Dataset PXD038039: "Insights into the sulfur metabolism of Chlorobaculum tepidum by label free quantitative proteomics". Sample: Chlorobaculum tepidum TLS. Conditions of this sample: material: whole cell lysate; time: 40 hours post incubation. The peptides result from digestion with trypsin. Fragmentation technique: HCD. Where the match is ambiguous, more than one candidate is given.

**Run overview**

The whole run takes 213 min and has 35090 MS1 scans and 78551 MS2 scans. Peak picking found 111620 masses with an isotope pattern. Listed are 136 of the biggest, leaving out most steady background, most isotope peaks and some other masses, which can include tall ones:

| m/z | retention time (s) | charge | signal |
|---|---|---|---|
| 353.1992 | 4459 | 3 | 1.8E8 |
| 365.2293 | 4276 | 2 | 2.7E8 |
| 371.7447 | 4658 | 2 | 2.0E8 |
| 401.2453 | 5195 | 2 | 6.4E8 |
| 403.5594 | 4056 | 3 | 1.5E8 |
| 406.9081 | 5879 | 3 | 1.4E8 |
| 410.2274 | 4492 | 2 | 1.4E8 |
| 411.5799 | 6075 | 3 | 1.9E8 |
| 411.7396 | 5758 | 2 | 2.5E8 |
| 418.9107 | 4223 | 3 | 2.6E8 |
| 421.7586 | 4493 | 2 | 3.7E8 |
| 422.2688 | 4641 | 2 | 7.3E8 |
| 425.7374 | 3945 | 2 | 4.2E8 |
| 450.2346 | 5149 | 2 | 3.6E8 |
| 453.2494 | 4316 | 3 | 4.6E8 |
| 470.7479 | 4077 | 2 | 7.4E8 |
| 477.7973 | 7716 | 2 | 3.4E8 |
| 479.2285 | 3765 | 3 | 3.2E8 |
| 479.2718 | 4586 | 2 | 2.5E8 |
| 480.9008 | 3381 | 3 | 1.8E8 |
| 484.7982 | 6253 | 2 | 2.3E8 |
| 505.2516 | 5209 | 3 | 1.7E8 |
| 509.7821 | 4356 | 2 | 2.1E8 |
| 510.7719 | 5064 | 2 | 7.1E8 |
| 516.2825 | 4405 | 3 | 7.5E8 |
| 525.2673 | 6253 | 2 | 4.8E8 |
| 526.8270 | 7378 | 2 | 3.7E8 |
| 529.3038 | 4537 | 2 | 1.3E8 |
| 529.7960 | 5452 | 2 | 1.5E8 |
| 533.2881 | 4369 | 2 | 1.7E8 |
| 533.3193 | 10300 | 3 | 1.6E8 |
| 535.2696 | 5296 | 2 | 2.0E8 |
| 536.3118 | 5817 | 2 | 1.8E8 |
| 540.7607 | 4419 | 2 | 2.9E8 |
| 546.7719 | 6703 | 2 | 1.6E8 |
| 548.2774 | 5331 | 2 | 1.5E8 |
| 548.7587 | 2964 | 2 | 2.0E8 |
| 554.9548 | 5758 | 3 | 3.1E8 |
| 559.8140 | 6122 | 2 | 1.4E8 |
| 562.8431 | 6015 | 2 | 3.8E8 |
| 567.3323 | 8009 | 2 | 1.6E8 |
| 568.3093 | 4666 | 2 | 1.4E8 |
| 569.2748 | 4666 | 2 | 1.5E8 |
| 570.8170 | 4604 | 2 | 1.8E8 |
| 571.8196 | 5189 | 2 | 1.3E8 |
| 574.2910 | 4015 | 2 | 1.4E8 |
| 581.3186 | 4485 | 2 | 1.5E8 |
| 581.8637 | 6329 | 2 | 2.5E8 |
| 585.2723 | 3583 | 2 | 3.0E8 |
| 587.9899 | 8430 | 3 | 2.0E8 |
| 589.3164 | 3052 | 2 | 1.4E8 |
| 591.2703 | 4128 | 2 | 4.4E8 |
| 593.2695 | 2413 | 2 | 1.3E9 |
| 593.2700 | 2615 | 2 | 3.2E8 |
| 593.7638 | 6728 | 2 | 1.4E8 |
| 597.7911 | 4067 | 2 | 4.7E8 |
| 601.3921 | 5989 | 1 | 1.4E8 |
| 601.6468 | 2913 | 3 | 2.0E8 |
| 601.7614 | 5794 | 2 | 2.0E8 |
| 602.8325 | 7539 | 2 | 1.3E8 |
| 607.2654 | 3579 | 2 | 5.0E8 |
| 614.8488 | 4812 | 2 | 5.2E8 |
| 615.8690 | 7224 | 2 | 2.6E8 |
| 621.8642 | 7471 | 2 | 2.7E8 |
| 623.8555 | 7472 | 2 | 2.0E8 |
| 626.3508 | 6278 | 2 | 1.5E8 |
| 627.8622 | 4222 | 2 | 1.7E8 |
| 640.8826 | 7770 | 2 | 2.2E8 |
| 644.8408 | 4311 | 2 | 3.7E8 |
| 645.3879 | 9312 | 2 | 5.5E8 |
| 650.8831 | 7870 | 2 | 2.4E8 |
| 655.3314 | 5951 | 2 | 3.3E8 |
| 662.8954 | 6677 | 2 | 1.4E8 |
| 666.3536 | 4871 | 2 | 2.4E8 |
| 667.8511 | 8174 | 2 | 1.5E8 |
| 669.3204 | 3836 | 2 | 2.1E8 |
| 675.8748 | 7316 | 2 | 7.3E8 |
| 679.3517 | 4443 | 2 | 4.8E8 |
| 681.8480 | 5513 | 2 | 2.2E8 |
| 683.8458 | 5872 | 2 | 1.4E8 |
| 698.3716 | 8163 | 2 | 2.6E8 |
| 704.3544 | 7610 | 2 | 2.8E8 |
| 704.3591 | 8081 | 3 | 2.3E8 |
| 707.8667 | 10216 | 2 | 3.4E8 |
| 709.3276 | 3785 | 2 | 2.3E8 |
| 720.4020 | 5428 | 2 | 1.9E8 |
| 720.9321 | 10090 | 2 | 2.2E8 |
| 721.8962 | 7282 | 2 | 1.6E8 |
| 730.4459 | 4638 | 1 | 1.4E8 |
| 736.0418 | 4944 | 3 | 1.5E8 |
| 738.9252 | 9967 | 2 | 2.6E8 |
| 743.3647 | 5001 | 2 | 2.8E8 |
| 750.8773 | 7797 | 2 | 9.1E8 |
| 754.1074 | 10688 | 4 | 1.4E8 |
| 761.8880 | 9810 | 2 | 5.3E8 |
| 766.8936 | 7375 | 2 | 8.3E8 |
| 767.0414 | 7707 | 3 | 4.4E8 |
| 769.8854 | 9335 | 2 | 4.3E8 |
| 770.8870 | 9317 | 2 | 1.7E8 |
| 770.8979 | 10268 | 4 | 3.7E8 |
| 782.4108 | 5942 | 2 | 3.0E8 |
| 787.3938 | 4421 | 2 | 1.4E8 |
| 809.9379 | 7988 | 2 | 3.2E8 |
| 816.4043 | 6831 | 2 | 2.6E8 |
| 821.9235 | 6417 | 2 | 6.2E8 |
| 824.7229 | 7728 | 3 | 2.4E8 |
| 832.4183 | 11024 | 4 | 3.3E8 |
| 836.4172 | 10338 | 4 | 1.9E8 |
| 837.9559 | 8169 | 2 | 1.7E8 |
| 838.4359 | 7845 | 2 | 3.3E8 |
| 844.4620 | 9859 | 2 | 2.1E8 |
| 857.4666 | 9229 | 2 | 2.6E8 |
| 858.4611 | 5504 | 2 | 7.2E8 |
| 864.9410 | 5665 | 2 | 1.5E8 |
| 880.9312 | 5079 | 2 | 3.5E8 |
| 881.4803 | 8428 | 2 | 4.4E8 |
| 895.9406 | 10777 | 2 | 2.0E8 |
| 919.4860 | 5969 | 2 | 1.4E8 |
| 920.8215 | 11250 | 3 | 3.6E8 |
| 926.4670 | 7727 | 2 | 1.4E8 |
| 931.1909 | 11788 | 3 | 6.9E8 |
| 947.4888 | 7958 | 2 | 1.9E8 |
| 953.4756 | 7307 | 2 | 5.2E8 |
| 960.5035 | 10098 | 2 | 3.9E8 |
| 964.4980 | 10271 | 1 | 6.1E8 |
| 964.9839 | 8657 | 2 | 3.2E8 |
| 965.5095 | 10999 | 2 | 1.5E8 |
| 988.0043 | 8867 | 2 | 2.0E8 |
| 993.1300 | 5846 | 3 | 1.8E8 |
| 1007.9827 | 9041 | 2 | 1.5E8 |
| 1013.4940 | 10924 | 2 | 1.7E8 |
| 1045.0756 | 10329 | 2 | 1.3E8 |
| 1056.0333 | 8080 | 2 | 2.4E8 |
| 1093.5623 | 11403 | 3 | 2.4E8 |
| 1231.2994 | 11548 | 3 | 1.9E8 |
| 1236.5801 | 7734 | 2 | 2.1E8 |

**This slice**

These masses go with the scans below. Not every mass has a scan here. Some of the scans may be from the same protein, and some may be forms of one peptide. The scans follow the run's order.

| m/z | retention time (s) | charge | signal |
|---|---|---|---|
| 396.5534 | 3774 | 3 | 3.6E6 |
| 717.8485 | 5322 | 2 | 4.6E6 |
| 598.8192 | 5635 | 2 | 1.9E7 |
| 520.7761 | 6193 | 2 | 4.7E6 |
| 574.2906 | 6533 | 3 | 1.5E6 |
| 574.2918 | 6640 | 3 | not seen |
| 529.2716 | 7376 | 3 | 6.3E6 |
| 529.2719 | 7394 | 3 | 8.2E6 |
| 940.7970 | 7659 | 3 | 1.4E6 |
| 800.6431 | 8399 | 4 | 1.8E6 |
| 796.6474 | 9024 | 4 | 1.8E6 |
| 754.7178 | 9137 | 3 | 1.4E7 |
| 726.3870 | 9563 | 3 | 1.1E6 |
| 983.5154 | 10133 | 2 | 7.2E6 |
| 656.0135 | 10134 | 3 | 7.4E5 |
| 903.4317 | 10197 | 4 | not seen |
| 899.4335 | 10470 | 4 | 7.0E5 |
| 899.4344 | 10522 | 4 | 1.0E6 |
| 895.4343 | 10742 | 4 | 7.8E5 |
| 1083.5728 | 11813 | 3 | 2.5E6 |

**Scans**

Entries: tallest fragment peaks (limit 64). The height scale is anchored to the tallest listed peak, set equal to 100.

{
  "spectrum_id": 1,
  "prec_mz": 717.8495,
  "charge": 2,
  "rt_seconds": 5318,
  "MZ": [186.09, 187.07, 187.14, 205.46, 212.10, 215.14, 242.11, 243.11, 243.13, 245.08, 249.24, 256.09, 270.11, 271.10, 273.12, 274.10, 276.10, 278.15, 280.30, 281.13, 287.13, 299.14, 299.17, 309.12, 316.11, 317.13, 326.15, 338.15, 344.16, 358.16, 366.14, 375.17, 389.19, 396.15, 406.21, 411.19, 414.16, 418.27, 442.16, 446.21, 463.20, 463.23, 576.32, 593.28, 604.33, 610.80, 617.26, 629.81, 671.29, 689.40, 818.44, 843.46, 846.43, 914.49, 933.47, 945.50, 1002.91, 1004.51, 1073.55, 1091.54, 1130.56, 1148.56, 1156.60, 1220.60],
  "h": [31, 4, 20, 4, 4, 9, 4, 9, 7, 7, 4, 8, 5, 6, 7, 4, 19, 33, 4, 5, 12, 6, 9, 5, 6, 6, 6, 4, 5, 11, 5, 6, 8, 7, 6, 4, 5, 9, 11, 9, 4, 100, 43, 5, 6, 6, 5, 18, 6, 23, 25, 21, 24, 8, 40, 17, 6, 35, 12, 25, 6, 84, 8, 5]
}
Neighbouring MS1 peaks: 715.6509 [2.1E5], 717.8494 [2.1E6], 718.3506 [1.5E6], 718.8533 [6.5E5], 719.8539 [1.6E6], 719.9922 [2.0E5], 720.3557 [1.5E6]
ID: TGQGSADELIGQMK
P(correct): 0.99
Alternative assignments: nothing close
Peak assignments: internal GQ at 186.09, internal AD at 187.07, internal GQG at 243.11, internal EL at 243.13, internal DE at 245.08, internal SAD-H2O at 256.09, b3-NH3 at 270.11, internal QGS at 273.12, internal SAD at 274.10, y2 at 278.15, b3 at 287.13, internal IGQ at 299.17, internal ADE at 316.11, internal GQM at 317.13, b4-H2O at 326.15, b4 at 344.16, internal DEL at 358.16, y3-NH3 at 389.19, y3 at 406.21, b5-NH3 at 414.16, y4-NH3 at 446.21, y4 at 463.23, y5 at 576.32, b7 at 617.26, y12-H2O^2 at 629.81, y6 at 689.40, y7 at 818.44, y8 at 933.47, y9 at 1004.51, y10 at 1091.54, y11-H2O at 1130.56, y11 at 1148.56
Apparently also in the isolation window: TLM(+15.99)QVNQADSALK/2 at m/z 717.87, with b2 at 215.14, y4 at 418.27, y6 at 604.33, y8 at 846.43, y9 at 945.50, y10 at 1073.55, y11 at 1220.60

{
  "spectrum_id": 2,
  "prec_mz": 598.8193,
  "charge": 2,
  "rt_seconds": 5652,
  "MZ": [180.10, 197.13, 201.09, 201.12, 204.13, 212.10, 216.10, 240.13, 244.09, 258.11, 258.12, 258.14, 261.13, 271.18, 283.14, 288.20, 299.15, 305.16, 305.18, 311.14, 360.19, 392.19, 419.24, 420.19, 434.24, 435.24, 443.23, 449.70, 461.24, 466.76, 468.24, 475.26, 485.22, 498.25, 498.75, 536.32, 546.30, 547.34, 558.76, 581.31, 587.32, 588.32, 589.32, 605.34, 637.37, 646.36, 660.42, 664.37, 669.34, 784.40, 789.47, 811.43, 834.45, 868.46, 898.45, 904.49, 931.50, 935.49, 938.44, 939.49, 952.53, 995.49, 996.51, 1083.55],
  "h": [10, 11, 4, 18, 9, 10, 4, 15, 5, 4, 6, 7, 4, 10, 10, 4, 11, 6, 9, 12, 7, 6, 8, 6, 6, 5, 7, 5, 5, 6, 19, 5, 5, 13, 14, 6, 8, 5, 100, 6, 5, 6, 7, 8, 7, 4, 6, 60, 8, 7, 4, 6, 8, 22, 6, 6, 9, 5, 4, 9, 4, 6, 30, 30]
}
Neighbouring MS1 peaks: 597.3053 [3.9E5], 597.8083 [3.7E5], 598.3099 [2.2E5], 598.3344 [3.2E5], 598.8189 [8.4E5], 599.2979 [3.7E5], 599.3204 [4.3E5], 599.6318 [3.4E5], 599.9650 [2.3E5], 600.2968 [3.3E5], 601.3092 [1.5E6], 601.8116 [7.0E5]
ID: ISGAGFPVYTGK
P(correct): 0.99
Alternative assignments: nothing close
Peak assignments: b2 at 201.12, y2 at 204.13, internal SGA at 216.10, b3-H2O at 240.13, b3 at 258.14, y3 at 305.18, internal PVY at 360.19, y9-H2O^2 at 461.24, y4 at 468.24, y6-H2O at 646.36, y6 at 664.37, y7 at 811.43, y8 at 868.46, y9 at 939.49, y10 at 996.51, y11 at 1083.55

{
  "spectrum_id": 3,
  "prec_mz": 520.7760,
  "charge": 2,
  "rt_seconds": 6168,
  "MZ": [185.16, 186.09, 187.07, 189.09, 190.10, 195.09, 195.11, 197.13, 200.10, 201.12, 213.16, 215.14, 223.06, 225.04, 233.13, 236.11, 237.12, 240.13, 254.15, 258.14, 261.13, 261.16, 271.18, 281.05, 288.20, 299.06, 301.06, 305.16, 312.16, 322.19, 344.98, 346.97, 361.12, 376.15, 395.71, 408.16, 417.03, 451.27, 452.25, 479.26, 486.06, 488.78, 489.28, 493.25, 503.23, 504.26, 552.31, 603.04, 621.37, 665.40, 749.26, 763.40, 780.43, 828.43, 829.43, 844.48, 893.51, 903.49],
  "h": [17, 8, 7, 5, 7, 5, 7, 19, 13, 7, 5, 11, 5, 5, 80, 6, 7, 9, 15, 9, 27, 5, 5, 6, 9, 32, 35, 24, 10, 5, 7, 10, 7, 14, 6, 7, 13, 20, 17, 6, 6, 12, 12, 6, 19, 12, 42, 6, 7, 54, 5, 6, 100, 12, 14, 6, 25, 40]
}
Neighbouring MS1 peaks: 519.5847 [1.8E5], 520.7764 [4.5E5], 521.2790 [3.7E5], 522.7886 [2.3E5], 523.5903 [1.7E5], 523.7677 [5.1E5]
ID: M(+15.99)LDITYIR
P(correct): 0.99
Alternative assignments: nothing close
Peak assignments: b2-CH4SO at 197.13, internal IT at 215.14, a2 at 233.13, b2 at 261.13, y2-NH3 at 271.18, y2 at 288.20, b3-CH4SO at 312.16, b3 at 376.15, y3 at 451.27, precursor-CH4SO^2 at 488.78, precursor-CH4SO^2 iso1 at 489.28, y4 at 552.31, y5 at 665.40, y6-NH3 at 763.40, y6 at 780.43, y7 at 893.51

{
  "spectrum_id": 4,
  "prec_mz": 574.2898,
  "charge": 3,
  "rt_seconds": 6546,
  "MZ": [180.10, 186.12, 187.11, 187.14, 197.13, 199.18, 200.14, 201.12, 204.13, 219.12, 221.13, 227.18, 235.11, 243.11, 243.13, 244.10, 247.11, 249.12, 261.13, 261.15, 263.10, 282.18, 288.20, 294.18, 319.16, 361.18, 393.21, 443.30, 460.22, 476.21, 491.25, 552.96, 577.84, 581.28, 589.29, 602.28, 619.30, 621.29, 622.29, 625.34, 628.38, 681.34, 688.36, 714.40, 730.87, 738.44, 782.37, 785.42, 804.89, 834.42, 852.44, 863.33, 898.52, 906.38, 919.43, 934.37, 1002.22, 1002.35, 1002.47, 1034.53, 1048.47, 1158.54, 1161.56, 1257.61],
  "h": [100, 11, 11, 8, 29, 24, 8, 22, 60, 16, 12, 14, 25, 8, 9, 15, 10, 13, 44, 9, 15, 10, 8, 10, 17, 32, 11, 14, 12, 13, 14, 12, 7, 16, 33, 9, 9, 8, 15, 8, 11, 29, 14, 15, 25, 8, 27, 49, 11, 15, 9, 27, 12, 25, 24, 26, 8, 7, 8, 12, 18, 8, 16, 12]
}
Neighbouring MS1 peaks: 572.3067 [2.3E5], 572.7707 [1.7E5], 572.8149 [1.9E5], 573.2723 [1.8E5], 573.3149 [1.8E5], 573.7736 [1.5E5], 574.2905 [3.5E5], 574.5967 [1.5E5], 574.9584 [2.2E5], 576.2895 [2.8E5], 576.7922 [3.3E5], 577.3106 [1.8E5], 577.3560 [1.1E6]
ID: LM(+15.99)VSLLEHYQTADGK
P(correct): 0.99
Alternative assignments: nothing close
Peak assignments: y2-H2O at 186.12, y2-NH3 at 187.11, b2-CH4SO at 197.13, y2 at 204.13, b2 at 261.13, y3 at 319.16, y8^2 at 460.22, y5 at 491.25, precursor-CH4SO^3 at 552.96, y10^2 at 581.28, y6-NH3 at 602.28, y6 at 619.30, y12^2 at 681.34, y13^2 at 730.87, b7-CH4SO at 738.44, y7 at 782.37, y8 at 919.43, y9 at 1048.47, y10 at 1161.56, y11-NH3 at 1257.61

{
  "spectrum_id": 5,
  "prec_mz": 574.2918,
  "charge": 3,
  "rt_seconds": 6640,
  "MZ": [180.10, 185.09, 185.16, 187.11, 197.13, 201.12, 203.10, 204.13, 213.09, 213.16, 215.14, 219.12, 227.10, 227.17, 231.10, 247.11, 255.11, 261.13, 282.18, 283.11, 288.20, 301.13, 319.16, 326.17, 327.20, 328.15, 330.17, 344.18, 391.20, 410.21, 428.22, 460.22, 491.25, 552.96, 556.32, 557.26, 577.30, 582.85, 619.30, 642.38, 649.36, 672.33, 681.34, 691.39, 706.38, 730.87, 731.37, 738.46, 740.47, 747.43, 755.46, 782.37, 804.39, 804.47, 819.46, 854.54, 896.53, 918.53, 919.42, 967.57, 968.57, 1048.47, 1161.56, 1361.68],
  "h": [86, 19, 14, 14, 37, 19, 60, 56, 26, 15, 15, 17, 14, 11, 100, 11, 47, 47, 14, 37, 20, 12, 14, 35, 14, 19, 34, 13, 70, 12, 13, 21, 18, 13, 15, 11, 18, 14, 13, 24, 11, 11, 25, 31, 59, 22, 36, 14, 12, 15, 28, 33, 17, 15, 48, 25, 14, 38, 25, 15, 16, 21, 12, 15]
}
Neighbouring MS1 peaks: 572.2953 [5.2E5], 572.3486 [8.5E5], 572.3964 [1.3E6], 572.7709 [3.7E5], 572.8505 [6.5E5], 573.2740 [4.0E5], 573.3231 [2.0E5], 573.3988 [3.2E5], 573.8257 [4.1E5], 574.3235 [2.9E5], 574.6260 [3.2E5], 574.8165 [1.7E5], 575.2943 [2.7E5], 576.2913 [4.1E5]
Same precursor as scan 4, but 2 min later. Recurring here: that scan's y6, y7, y8, y8^2, y9, y10, y12^2 and y13^2.
ID: LM(+15.99)VSLLEHYQTADGK
P(correct): 0.99
Alternative assignments: nothing close
Peak assignments: y2-NH3 at 187.11, b2-CH4SO at 197.13, y2 at 204.13, b2 at 261.13, y3 at 319.16, y8^2 at 460.22, y5 at 491.25, precursor-CH4SO^3 at 552.96, y6 at 619.30, y12^2 at 681.34, y13^2 at 730.87, y13^2 iso1 at 731.37, y7 at 782.37, y14^2 at 804.39, y8 at 919.42, y9 at 1048.47, y10 at 1161.56, y12 at 1361.68
Apparently also in the isolation window: TEVLGLEM(+15.99)LK/2 at m/z 574.82, with b2 at 231.10, b3 at 330.17, y5 at 649.36, y6 at 706.38, y7 at 819.46, y8 at 918.53

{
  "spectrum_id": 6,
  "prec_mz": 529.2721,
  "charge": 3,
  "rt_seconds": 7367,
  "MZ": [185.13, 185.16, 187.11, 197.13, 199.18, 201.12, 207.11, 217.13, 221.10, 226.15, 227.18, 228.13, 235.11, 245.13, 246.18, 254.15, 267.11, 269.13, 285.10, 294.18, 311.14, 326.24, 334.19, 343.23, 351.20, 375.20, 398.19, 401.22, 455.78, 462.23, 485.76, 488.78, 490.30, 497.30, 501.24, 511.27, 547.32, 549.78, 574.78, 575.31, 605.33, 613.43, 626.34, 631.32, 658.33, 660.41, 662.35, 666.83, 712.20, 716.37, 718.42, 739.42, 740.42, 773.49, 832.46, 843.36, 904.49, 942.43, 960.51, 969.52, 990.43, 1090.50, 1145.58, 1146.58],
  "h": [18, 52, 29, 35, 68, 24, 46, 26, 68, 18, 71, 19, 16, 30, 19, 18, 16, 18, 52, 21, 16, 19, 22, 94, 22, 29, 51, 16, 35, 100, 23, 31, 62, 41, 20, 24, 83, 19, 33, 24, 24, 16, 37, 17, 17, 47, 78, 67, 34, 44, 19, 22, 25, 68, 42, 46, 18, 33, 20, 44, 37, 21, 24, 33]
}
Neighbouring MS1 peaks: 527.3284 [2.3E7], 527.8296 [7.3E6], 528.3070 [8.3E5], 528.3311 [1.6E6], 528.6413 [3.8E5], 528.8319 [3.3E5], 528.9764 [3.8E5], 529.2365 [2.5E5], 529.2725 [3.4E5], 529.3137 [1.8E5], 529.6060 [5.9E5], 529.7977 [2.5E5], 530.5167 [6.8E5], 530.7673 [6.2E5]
ID: GPVSFEHNLDFPVK
P(correct): 0.99
Alternative assignments: nothing close
Peak assignments: a3 at 226.15, y2 at 246.18, b3 at 254.15, y3 at 343.23, y4 at 490.30, y9^2 at 549.78, y5 at 605.33, y11^2 at 666.83, y12^2 at 716.37, y6 at 718.42, y7 at 832.46, y8 at 969.52

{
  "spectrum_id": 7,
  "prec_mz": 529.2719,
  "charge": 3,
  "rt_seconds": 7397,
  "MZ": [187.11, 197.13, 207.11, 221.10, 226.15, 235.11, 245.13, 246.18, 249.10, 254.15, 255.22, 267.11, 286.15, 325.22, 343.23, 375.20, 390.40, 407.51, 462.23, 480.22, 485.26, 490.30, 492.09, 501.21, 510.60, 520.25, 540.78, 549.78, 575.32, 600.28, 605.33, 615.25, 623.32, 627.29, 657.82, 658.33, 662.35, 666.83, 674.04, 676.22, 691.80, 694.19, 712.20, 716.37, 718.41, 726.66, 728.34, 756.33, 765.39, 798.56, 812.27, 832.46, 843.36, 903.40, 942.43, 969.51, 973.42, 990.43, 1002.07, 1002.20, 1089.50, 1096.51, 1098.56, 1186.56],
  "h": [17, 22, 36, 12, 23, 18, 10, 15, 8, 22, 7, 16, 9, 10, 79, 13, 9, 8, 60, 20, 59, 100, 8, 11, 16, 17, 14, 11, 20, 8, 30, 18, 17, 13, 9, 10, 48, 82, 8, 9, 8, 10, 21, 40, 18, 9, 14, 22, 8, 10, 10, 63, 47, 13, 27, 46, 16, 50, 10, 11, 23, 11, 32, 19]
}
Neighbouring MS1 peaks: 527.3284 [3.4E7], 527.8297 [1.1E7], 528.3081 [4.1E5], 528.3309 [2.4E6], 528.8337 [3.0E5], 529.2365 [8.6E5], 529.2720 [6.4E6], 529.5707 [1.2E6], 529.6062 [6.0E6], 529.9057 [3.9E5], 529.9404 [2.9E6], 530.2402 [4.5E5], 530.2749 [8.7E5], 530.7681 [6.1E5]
The same precursor as scan 6. The peaks in common include scan 6's y4, y5, y6, y7, y8, y9^2, y11^2 and y12^2.
ID: GPVSFEHNLDFPVK
P(correct): 0.99
Alternative assignments: nothing close
Peak assignments: internal VS at 187.11, internal PV at 197.13, internal SF-CO at 207.11, a3 at 226.15, internal SF at 235.11, internal FP at 245.13, y2 at 246.18, internal EH-H2O at 249.10, b3 at 254.15, internal EH at 267.11, y3-H2O at 325.22, y3 at 343.23, internal HNLD at 480.22, y8^2 at 485.26, y4 at 490.30, internal SFEH at 501.21, y9-H2O^2 at 540.78, y9^2 at 549.78, y5 at 605.33, y10^2 at 623.32, y11^2 at 666.83, y12^2 at 716.37, y6 at 718.41, y7 at 832.46, y8 at 969.51, b10 at 1096.51, y9 at 1098.56

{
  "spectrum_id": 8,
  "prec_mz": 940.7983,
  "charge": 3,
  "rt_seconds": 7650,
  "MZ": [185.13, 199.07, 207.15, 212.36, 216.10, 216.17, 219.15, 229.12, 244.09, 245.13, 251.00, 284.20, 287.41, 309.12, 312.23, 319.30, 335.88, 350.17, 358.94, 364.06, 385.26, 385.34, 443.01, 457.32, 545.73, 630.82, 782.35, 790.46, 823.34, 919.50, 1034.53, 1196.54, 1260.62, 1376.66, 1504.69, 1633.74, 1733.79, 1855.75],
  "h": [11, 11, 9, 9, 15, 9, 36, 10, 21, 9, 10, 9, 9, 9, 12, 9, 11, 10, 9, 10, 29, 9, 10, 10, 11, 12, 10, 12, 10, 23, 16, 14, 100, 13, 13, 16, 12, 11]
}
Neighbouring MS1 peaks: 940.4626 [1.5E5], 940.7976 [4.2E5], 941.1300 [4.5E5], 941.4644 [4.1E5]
ID: unassigned
Several fragments fit a peptide of similar m/z: FVNENTVVIAVEEDPEDENYKPLR/3 at m/z 940.46, with y3 at 385.26, y6 at 790.46, y7 at 919.50, y8 at 1034.53, y10 at 1260.62, y12 at 1504.69, y13 at 1633.74

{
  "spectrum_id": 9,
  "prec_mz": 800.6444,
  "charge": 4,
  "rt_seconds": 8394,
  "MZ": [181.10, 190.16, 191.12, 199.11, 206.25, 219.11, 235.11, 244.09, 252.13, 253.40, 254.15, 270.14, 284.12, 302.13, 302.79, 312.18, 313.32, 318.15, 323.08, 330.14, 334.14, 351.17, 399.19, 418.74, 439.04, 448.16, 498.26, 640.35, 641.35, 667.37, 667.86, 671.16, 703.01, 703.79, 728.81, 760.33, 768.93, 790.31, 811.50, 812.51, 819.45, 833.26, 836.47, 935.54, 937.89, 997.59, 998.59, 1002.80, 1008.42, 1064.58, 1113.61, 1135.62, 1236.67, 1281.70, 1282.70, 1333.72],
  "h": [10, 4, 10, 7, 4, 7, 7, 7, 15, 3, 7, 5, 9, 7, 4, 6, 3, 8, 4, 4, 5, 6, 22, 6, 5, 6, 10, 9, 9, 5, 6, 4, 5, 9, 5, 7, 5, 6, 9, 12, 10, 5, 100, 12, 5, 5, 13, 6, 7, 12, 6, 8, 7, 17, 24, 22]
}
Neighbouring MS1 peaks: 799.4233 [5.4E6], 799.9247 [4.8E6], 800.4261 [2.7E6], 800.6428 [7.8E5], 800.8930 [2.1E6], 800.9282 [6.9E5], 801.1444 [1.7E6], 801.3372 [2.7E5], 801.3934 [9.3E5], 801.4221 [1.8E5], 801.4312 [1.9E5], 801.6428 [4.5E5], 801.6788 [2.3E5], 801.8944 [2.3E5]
ID: FADQVYHM(+15.99)PEDGLYAIPTAEVPVTNLHR
P(correct): 0.90
Alternative assignments: nothing close
Peak assignments: internal PT-H2O at 181.10, a2 at 191.12, internal PT at 199.11, b2 at 219.11, internal YA at 235.11, internal DQ at 244.09, internal PTA-H2O at 252.13, internal PTA at 270.14, internal TAE-H2O at 284.12, internal TAE at 302.13, y2 at 312.18, b3 at 334.14, internal PTAE at 399.19, y7^2 at 418.74, internal YHM(+15.99) at 448.16, internal PTAEV at 498.26, y5 at 640.35, b12^2 at 703.79, b13^2 at 760.33, y7-NH3 at 819.45, y7 at 836.47, y8 at 935.54, b8 at 1008.42, y9 at 1064.58, y10 at 1135.62, y11 at 1236.67, y12 at 1333.72

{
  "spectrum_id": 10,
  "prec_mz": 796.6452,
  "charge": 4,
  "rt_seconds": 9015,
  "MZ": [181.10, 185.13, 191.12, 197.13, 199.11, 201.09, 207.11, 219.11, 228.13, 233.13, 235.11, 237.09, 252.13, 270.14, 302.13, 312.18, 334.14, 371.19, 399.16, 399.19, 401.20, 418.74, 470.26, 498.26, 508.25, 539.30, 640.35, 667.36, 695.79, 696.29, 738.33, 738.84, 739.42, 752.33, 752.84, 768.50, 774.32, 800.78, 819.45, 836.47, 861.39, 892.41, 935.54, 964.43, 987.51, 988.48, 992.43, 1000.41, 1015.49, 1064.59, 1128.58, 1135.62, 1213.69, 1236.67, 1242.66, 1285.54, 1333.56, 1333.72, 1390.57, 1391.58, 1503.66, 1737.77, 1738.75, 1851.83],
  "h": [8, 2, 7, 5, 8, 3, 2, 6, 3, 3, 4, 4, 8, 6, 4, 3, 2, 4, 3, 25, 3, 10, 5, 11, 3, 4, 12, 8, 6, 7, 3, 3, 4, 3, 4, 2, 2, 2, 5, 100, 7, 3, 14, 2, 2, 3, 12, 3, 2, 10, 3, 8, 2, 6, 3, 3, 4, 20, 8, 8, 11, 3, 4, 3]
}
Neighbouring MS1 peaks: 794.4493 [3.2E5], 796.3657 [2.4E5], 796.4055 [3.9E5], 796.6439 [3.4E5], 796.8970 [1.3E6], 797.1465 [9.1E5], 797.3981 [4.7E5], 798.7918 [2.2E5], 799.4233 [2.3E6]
Relative to scan 9, this peptide measures about 16.00 Da lighter. Recurring here: that scan's y5, y7, y7^2, y8, y9, y10, y11 and y12. Shifted by that mass, divided by the ion's charge: that scan's b8 to 992.43, b12^2 to 695.79, b13^2 to 752.33.
ID: FADQVYHMPEDGLYAIPTAEVPVTNLHR
P(correct): 0.99
Alternative assignments: nothing close
Peak assignments: internal PT-H2O at 181.10, internal AI at 185.13, a2 at 191.12, internal VP at 197.13, internal PT at 199.11, internal AE at 201.09, internal YA-CO at 207.11, b2 at 219.11, internal QV at 228.13, internal YA at 235.11, internal PTA-H2O at 252.13, internal PTA at 270.14, internal TAE at 302.13, y2 at 312.18, b3 at 334.14, internal PTAE at 399.19, internal TAEV at 401.20, y7^2 at 418.74, internal PTAEV at 498.26, y4 at 539.30, y5 at 640.35, y12^2 at 667.36, b12^2 at 695.79, b12^2 iso1 at 696.29, y6 at 739.42, b13^2 at 752.33, b13^2 iso1 at 752.84, y7-NH3 at 819.45, y7 at 836.47, b7 at 861.39, y8 at 935.54, b8 at 992.43, y9 at 1064.59, y10 at 1135.62, y11 at 1236.67, b11 at 1333.56, y12 at 1333.72, b12 at 1390.57, b12 iso1 at 1391.58, b13 at 1503.66, b15 at 1737.77

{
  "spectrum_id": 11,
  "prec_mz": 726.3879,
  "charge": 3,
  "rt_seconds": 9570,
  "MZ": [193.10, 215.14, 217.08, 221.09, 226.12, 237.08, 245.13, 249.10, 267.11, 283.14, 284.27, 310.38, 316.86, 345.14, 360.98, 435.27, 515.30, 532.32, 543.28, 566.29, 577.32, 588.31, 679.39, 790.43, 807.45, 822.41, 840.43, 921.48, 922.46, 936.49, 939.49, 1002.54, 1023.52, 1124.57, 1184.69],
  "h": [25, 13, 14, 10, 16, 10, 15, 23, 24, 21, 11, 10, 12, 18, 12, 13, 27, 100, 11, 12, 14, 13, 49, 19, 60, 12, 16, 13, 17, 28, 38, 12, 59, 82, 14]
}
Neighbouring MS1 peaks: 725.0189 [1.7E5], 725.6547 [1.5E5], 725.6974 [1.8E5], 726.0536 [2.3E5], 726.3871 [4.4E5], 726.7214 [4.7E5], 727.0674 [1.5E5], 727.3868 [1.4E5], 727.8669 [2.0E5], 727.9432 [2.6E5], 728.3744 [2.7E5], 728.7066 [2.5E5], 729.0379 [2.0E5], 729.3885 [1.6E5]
ID: none found
Several fragments fit a peptide of similar m/z: GYIKNYTVITSEQFPFIR/3 at m/z 726.05, with b2 at 221.09, y3 at 435.27, y4 at 532.32, y5 at 679.39, y6 at 807.45, b7 at 840.43, y7 at 936.49, b8 at 939.49, y8 at 1023.52, y9 at 1124.57

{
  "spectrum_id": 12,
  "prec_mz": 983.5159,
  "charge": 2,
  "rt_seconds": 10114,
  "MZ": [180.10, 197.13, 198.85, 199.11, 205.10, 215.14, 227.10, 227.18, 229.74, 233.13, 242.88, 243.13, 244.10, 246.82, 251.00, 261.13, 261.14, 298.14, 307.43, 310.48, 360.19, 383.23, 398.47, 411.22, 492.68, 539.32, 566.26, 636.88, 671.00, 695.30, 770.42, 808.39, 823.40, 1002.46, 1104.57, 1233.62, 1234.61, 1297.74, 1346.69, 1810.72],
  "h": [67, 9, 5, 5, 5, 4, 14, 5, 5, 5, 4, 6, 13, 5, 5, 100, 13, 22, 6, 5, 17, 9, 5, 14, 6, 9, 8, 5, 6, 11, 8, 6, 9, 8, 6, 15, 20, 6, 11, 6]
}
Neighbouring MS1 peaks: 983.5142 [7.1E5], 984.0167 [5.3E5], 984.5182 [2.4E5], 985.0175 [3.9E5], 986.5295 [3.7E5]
ID: LM(+15.99)VPEALKPYTGFEIIE
P(correct): 0.90
Alternative assignments: nothing close
Peak assignments: b2-CH4SO at 197.13, a2 at 233.13, y2-H2O at 243.13, b2 at 261.13, y2 at 261.14, internal PEA at 298.14, b3 at 360.19, internal PEAL at 411.22, internal PEALK at 539.32, internal PYTGF at 566.26, internal PYTGFE at 695.30, b7 at 770.42

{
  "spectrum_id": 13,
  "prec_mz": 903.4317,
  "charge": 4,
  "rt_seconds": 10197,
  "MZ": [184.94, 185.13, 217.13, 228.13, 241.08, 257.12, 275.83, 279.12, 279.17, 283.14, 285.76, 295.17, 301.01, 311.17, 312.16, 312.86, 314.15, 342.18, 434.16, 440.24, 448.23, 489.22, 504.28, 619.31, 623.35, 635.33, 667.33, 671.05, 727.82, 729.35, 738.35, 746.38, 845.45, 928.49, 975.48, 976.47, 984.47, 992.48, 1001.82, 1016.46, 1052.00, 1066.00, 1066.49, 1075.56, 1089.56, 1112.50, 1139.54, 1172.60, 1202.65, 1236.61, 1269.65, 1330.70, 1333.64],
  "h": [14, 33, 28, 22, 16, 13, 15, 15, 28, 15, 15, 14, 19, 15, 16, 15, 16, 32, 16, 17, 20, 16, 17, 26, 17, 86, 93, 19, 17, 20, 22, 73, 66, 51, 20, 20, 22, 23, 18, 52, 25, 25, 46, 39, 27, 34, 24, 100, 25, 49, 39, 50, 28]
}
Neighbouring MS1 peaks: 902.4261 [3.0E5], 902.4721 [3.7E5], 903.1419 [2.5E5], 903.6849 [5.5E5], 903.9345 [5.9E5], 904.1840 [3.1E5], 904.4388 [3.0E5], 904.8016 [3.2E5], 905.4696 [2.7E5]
ID: ALINFM(+15.99)LDTHSANHGYTEVFPPFM(+15.99)VNQESLR
P(correct): 0.90
Alternative assignments: nothing close
Peak assignments: b2 at 185.13, internal FPP at 342.18, internal PPFM(+15.99) at 489.22, y4 at 504.28, y11-CH4SO^2 at 635.33, y11^2 at 667.33, y6-NH3 at 729.35, y6 at 746.38, y7 at 845.45, y8-CH4SO at 928.49, y8 at 992.48, b18^2 at 1016.46, b19^2 at 1066.00, b19^2 iso1 at 1066.49, y9-CH4SO at 1075.56, y9 at 1139.54, y10-CH4SO at 1172.60, y10 at 1236.61, y11-CH4SO at 1269.65

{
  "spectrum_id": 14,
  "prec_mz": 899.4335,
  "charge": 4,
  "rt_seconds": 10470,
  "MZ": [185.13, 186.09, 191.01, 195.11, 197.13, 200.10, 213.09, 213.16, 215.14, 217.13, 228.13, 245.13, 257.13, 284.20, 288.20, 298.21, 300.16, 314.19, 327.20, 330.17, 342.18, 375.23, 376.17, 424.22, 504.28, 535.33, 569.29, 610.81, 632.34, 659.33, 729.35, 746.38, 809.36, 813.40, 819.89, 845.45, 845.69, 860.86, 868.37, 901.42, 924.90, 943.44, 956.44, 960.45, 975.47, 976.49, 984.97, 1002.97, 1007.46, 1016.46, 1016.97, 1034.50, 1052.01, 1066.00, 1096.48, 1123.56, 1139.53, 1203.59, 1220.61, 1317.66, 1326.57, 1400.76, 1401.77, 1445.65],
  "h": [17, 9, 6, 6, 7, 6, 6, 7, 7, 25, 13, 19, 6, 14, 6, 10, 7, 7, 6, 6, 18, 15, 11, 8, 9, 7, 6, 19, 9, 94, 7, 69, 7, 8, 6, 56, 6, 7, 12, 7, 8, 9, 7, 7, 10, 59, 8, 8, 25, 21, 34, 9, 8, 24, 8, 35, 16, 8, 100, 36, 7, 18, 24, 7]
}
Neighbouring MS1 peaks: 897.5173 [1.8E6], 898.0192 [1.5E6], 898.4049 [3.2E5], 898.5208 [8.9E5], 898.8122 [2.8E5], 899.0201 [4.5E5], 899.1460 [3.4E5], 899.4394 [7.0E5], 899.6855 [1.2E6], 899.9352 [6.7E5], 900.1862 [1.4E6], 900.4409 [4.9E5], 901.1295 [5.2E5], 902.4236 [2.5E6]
Against scan 13, the neutral mass is about 15.99 Da lighter. The peaks in common include that scan's b2, b18^2, b19^2, y4, y6 and y7. Moved by the same mass, divided by the ion's charge: scan 13's y8 to 976.49, y9 to 1123.56, y10 to 1220.61, y11^2 to 659.33.
ID: ALINFM(+15.99)LDTHSANHGYTEVFPPFMVNQESLR
P(correct): 0.99
Alternative assignments: nothing close
Peak assignments: b2 at 185.13, internal AN at 186.09, internal PP at 195.11, internal FP-CO at 217.13, internal IN at 228.13, internal FP at 245.13, y2 at 288.20, b3 at 298.21, internal LDT at 330.17, internal FPP at 342.18, y3 at 375.23, internal PFM at 376.17, y4 at 504.28, y10^2 at 610.81, y5 at 632.34, y11^2 at 659.33, y6-NH3 at 729.35, y6 at 746.38, b15^2 at 819.89, y7 at 845.45, b16^2 at 901.42, y8 at 976.49, b18-H2O^2 at 1007.46, b18^2 at 1016.46, b18^2 iso1 at 1016.97, b19^2 at 1066.00, y9 at 1123.56, b20^2 at 1139.53, y10 at 1220.61, y11 at 1317.66

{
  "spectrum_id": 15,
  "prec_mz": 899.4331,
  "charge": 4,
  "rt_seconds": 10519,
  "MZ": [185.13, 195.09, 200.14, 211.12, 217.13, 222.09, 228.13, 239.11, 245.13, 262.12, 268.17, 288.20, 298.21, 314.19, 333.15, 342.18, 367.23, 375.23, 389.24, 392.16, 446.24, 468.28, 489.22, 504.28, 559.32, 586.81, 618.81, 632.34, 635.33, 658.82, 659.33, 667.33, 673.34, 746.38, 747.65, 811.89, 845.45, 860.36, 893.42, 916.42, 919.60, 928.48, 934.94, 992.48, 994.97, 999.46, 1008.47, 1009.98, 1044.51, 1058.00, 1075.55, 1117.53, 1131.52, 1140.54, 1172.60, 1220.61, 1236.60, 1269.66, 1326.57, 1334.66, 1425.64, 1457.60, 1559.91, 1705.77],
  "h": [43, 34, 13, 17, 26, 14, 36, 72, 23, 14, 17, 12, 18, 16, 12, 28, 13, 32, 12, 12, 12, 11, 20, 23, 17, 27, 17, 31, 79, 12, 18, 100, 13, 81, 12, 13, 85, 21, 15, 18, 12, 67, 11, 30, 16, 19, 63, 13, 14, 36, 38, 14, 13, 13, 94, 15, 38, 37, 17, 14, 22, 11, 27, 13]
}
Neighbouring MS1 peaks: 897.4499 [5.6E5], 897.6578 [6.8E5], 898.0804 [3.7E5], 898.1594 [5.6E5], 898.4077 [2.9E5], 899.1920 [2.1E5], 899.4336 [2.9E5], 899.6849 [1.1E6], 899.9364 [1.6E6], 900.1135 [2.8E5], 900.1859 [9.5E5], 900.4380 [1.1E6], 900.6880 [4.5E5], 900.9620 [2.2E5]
Same precursor as scan 14. A modification may sit on another residue here, which would move the fragments between the two sites. Shared peaks include scan 14's b2, b3, y2, y3, y4, y5, y6 and y7.
ID: ALINFMLDTHSANHGYTEVFPPFM(+15.99)VNQESLR
P(correct): 0.99
Alternative assignments: nothing close
Peak assignments: b2 at 185.13, internal HG at 195.09, internal IN-CO at 200.14, internal TH-CO at 211.12, internal FP-CO at 217.13, internal IN at 228.13, internal TH at 239.11, internal FP at 245.13, internal NF at 262.12, y2 at 288.20, b3 at 298.21, internal FPP at 342.18, y3 at 375.23, internal PFM(+15.99) at 392.16, internal PPFM(+15.99) at 489.22, y4 at 504.28, b5 at 559.32, y10-CH4SO^2 at 586.81, y10^2 at 618.81, y5 at 632.34, y11-CH4SO^2 at 635.33, y11-NH3^2 at 658.82, y11^2 at 667.33, b6-NH3 at 673.34, y6 at 746.38, b15^2 at 811.89, y7 at 845.45, b16^2 at 893.42, y8-CH4SO at 928.48, b17-H2O^2 at 934.94, y8 at 992.48, b18-H2O^2 at 999.46, b18^2 at 1008.47, b19^2 at 1058.00, y9-CH4SO at 1075.55, y10-CH4SO at 1172.60, y10 at 1236.60, y11-CH4SO at 1269.66

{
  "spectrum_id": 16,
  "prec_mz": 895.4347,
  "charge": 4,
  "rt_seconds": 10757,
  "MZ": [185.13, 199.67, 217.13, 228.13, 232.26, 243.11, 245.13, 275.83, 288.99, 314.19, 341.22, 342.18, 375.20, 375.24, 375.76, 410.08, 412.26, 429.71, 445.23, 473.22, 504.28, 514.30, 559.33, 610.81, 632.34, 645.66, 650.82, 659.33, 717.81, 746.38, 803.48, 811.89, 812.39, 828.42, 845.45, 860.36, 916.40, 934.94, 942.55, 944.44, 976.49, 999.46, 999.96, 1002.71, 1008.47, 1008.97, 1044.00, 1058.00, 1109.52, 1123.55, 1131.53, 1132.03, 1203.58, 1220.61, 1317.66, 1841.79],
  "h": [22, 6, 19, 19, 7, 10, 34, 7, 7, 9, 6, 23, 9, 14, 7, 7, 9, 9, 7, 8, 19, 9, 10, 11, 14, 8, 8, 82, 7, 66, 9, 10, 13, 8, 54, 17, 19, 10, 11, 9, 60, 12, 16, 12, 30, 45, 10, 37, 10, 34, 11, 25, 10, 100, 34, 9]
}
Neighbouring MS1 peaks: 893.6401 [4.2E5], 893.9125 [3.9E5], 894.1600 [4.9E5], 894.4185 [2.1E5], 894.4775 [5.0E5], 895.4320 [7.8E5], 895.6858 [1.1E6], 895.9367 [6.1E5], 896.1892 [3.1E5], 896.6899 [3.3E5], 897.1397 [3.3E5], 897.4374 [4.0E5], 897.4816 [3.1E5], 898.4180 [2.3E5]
Against scan 15, the neutral mass is about 15.99 Da lighter. The peaks in common include that scan's b15^2, b18^2, b19^2, y3, y4, y5, y6 and y7. Shifted by that mass, divided by the ion's charge: scan 15's y8 to 976.49, y10 to 1220.61, y10^2 to 610.81, y11^2 to 659.33.
ID: ALINFMLDTHSANHGYTEVFPPFMVNQESLR
P(correct): 0.99
Alternative assignments: nothing close
Peak assignments: b2 at 185.13, internal FP-CO at 217.13, internal IN at 228.13, internal NQ at 243.11, internal FP at 245.13, internal LIN at 341.22, internal FPP at 342.18, internal INF at 375.20, y3 at 375.24, b4 at 412.26, internal PPFM at 473.22, y4 at 504.28, b5 at 559.33, y10^2 at 610.81, y5 at 632.34, y11-NH3^2 at 650.82, y11^2 at 659.33, y6 at 746.38, b15^2 at 811.89, b15^2 iso1 at 812.39, y7-NH3 at 828.42, y7 at 845.45, b17-H2O^2 at 934.94, y8 at 976.49, b18-H2O^2 at 999.46, b18-NH3^2 at 999.96, b18^2 at 1008.47, b18^2 iso1 at 1008.97, b19^2 at 1058.00, y9 at 1123.55, b20^2 at 1131.53, b20^2 iso1 at 1132.03, y10-NH3 at 1203.58, y10 at 1220.61, y11 at 1317.66

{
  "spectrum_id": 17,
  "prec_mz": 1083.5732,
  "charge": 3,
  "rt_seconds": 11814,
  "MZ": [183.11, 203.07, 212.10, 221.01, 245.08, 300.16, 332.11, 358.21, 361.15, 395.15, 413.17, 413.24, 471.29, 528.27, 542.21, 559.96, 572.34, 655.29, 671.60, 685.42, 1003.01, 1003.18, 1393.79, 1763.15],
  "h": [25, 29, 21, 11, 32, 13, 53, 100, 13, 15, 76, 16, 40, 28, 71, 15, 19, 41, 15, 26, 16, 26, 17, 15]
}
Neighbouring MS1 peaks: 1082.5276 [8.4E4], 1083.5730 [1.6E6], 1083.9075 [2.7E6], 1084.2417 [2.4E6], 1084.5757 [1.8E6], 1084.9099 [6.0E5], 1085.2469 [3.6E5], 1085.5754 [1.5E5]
ID: (-17.03)-QVSDEIADLDLALSALEAEIEELLLTLPNK
P(correct): 0.60
Alternative assignments: nothing close
Peak assignments: a2 at 183.11, internal SD at 203.07, internal PN at 212.10, internal DE at 245.08, internal IAD at 300.16, internal SDE at 332.11, y3 at 358.21, b4-H2O at 395.15, b4 at 413.17, internal IADL at 413.24, y4 at 471.29, b5 at 542.21, y5 at 572.34, b6 at 655.29, y6 at 685.42, y12-H2O at 1393.79

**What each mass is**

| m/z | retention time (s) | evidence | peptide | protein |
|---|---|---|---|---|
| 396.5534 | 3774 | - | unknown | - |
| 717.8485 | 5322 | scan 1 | TGQGSADELIGQMK | serS |
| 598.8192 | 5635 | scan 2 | ISGAGFPVYTGK | serS |
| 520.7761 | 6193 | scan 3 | M(+15.99)LDITYIR | serS |
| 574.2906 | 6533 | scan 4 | LM(+15.99)VSLLEHYQTADGK | serS |
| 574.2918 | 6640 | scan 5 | LM(+15.99)VSLLEHYQTADGK | serS |
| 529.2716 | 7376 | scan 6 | GPVSFEHNLDFPVK | serS |
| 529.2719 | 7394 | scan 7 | GPVSFEHNLDFPVK | serS |
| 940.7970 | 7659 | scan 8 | unknown | - |
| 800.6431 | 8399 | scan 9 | FADQVYHM(+15.99)PEDGLYAIPTAEVPVTNLHR | serS |
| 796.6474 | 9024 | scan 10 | FADQVYHMPEDGLYAIPTAEVPVTNLHR | serS |
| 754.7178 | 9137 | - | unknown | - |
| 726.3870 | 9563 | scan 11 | unknown | - |
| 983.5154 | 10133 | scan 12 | LM(+15.99)VPEALKPYTGFEIIE | serS |
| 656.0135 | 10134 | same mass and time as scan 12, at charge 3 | LM(+15.99)VPEALKPYTGFEIIE | serS |
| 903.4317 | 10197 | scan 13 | ALINFM(+15.99)LDTHSANHGYTEVFPPFM(+15.99)VNQESLR | serS |
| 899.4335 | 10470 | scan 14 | ALINFM(+15.99)LDTHSANHGYTEVFPPFMVNQESLR | serS |
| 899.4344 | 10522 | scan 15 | ALINFMLDTHSANHGYTEVFPPFM(+15.99)VNQESLR | serS |
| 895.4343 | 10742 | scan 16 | ALINFMLDTHSANHGYTEVFPPFMVNQESLR | serS |
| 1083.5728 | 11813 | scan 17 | (-17.03)-QVSDEIADLDLALSALEAEIEELLLTLPNK (uncertain) | serS, if the peptide is right |

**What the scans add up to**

- Scans 1, 2, 3, 4, 5, 6, 7, 9, 10, 12, 13, 14, 15 and 16: 8 peptides of Serine--tRNA ligase (serS, Q8KES6). These scans cover residues 1-8, 67-80, 129-142, 162-173, 180-210, 218-245 and 396-427 of its 427 residues. Scan 17 may belong here too.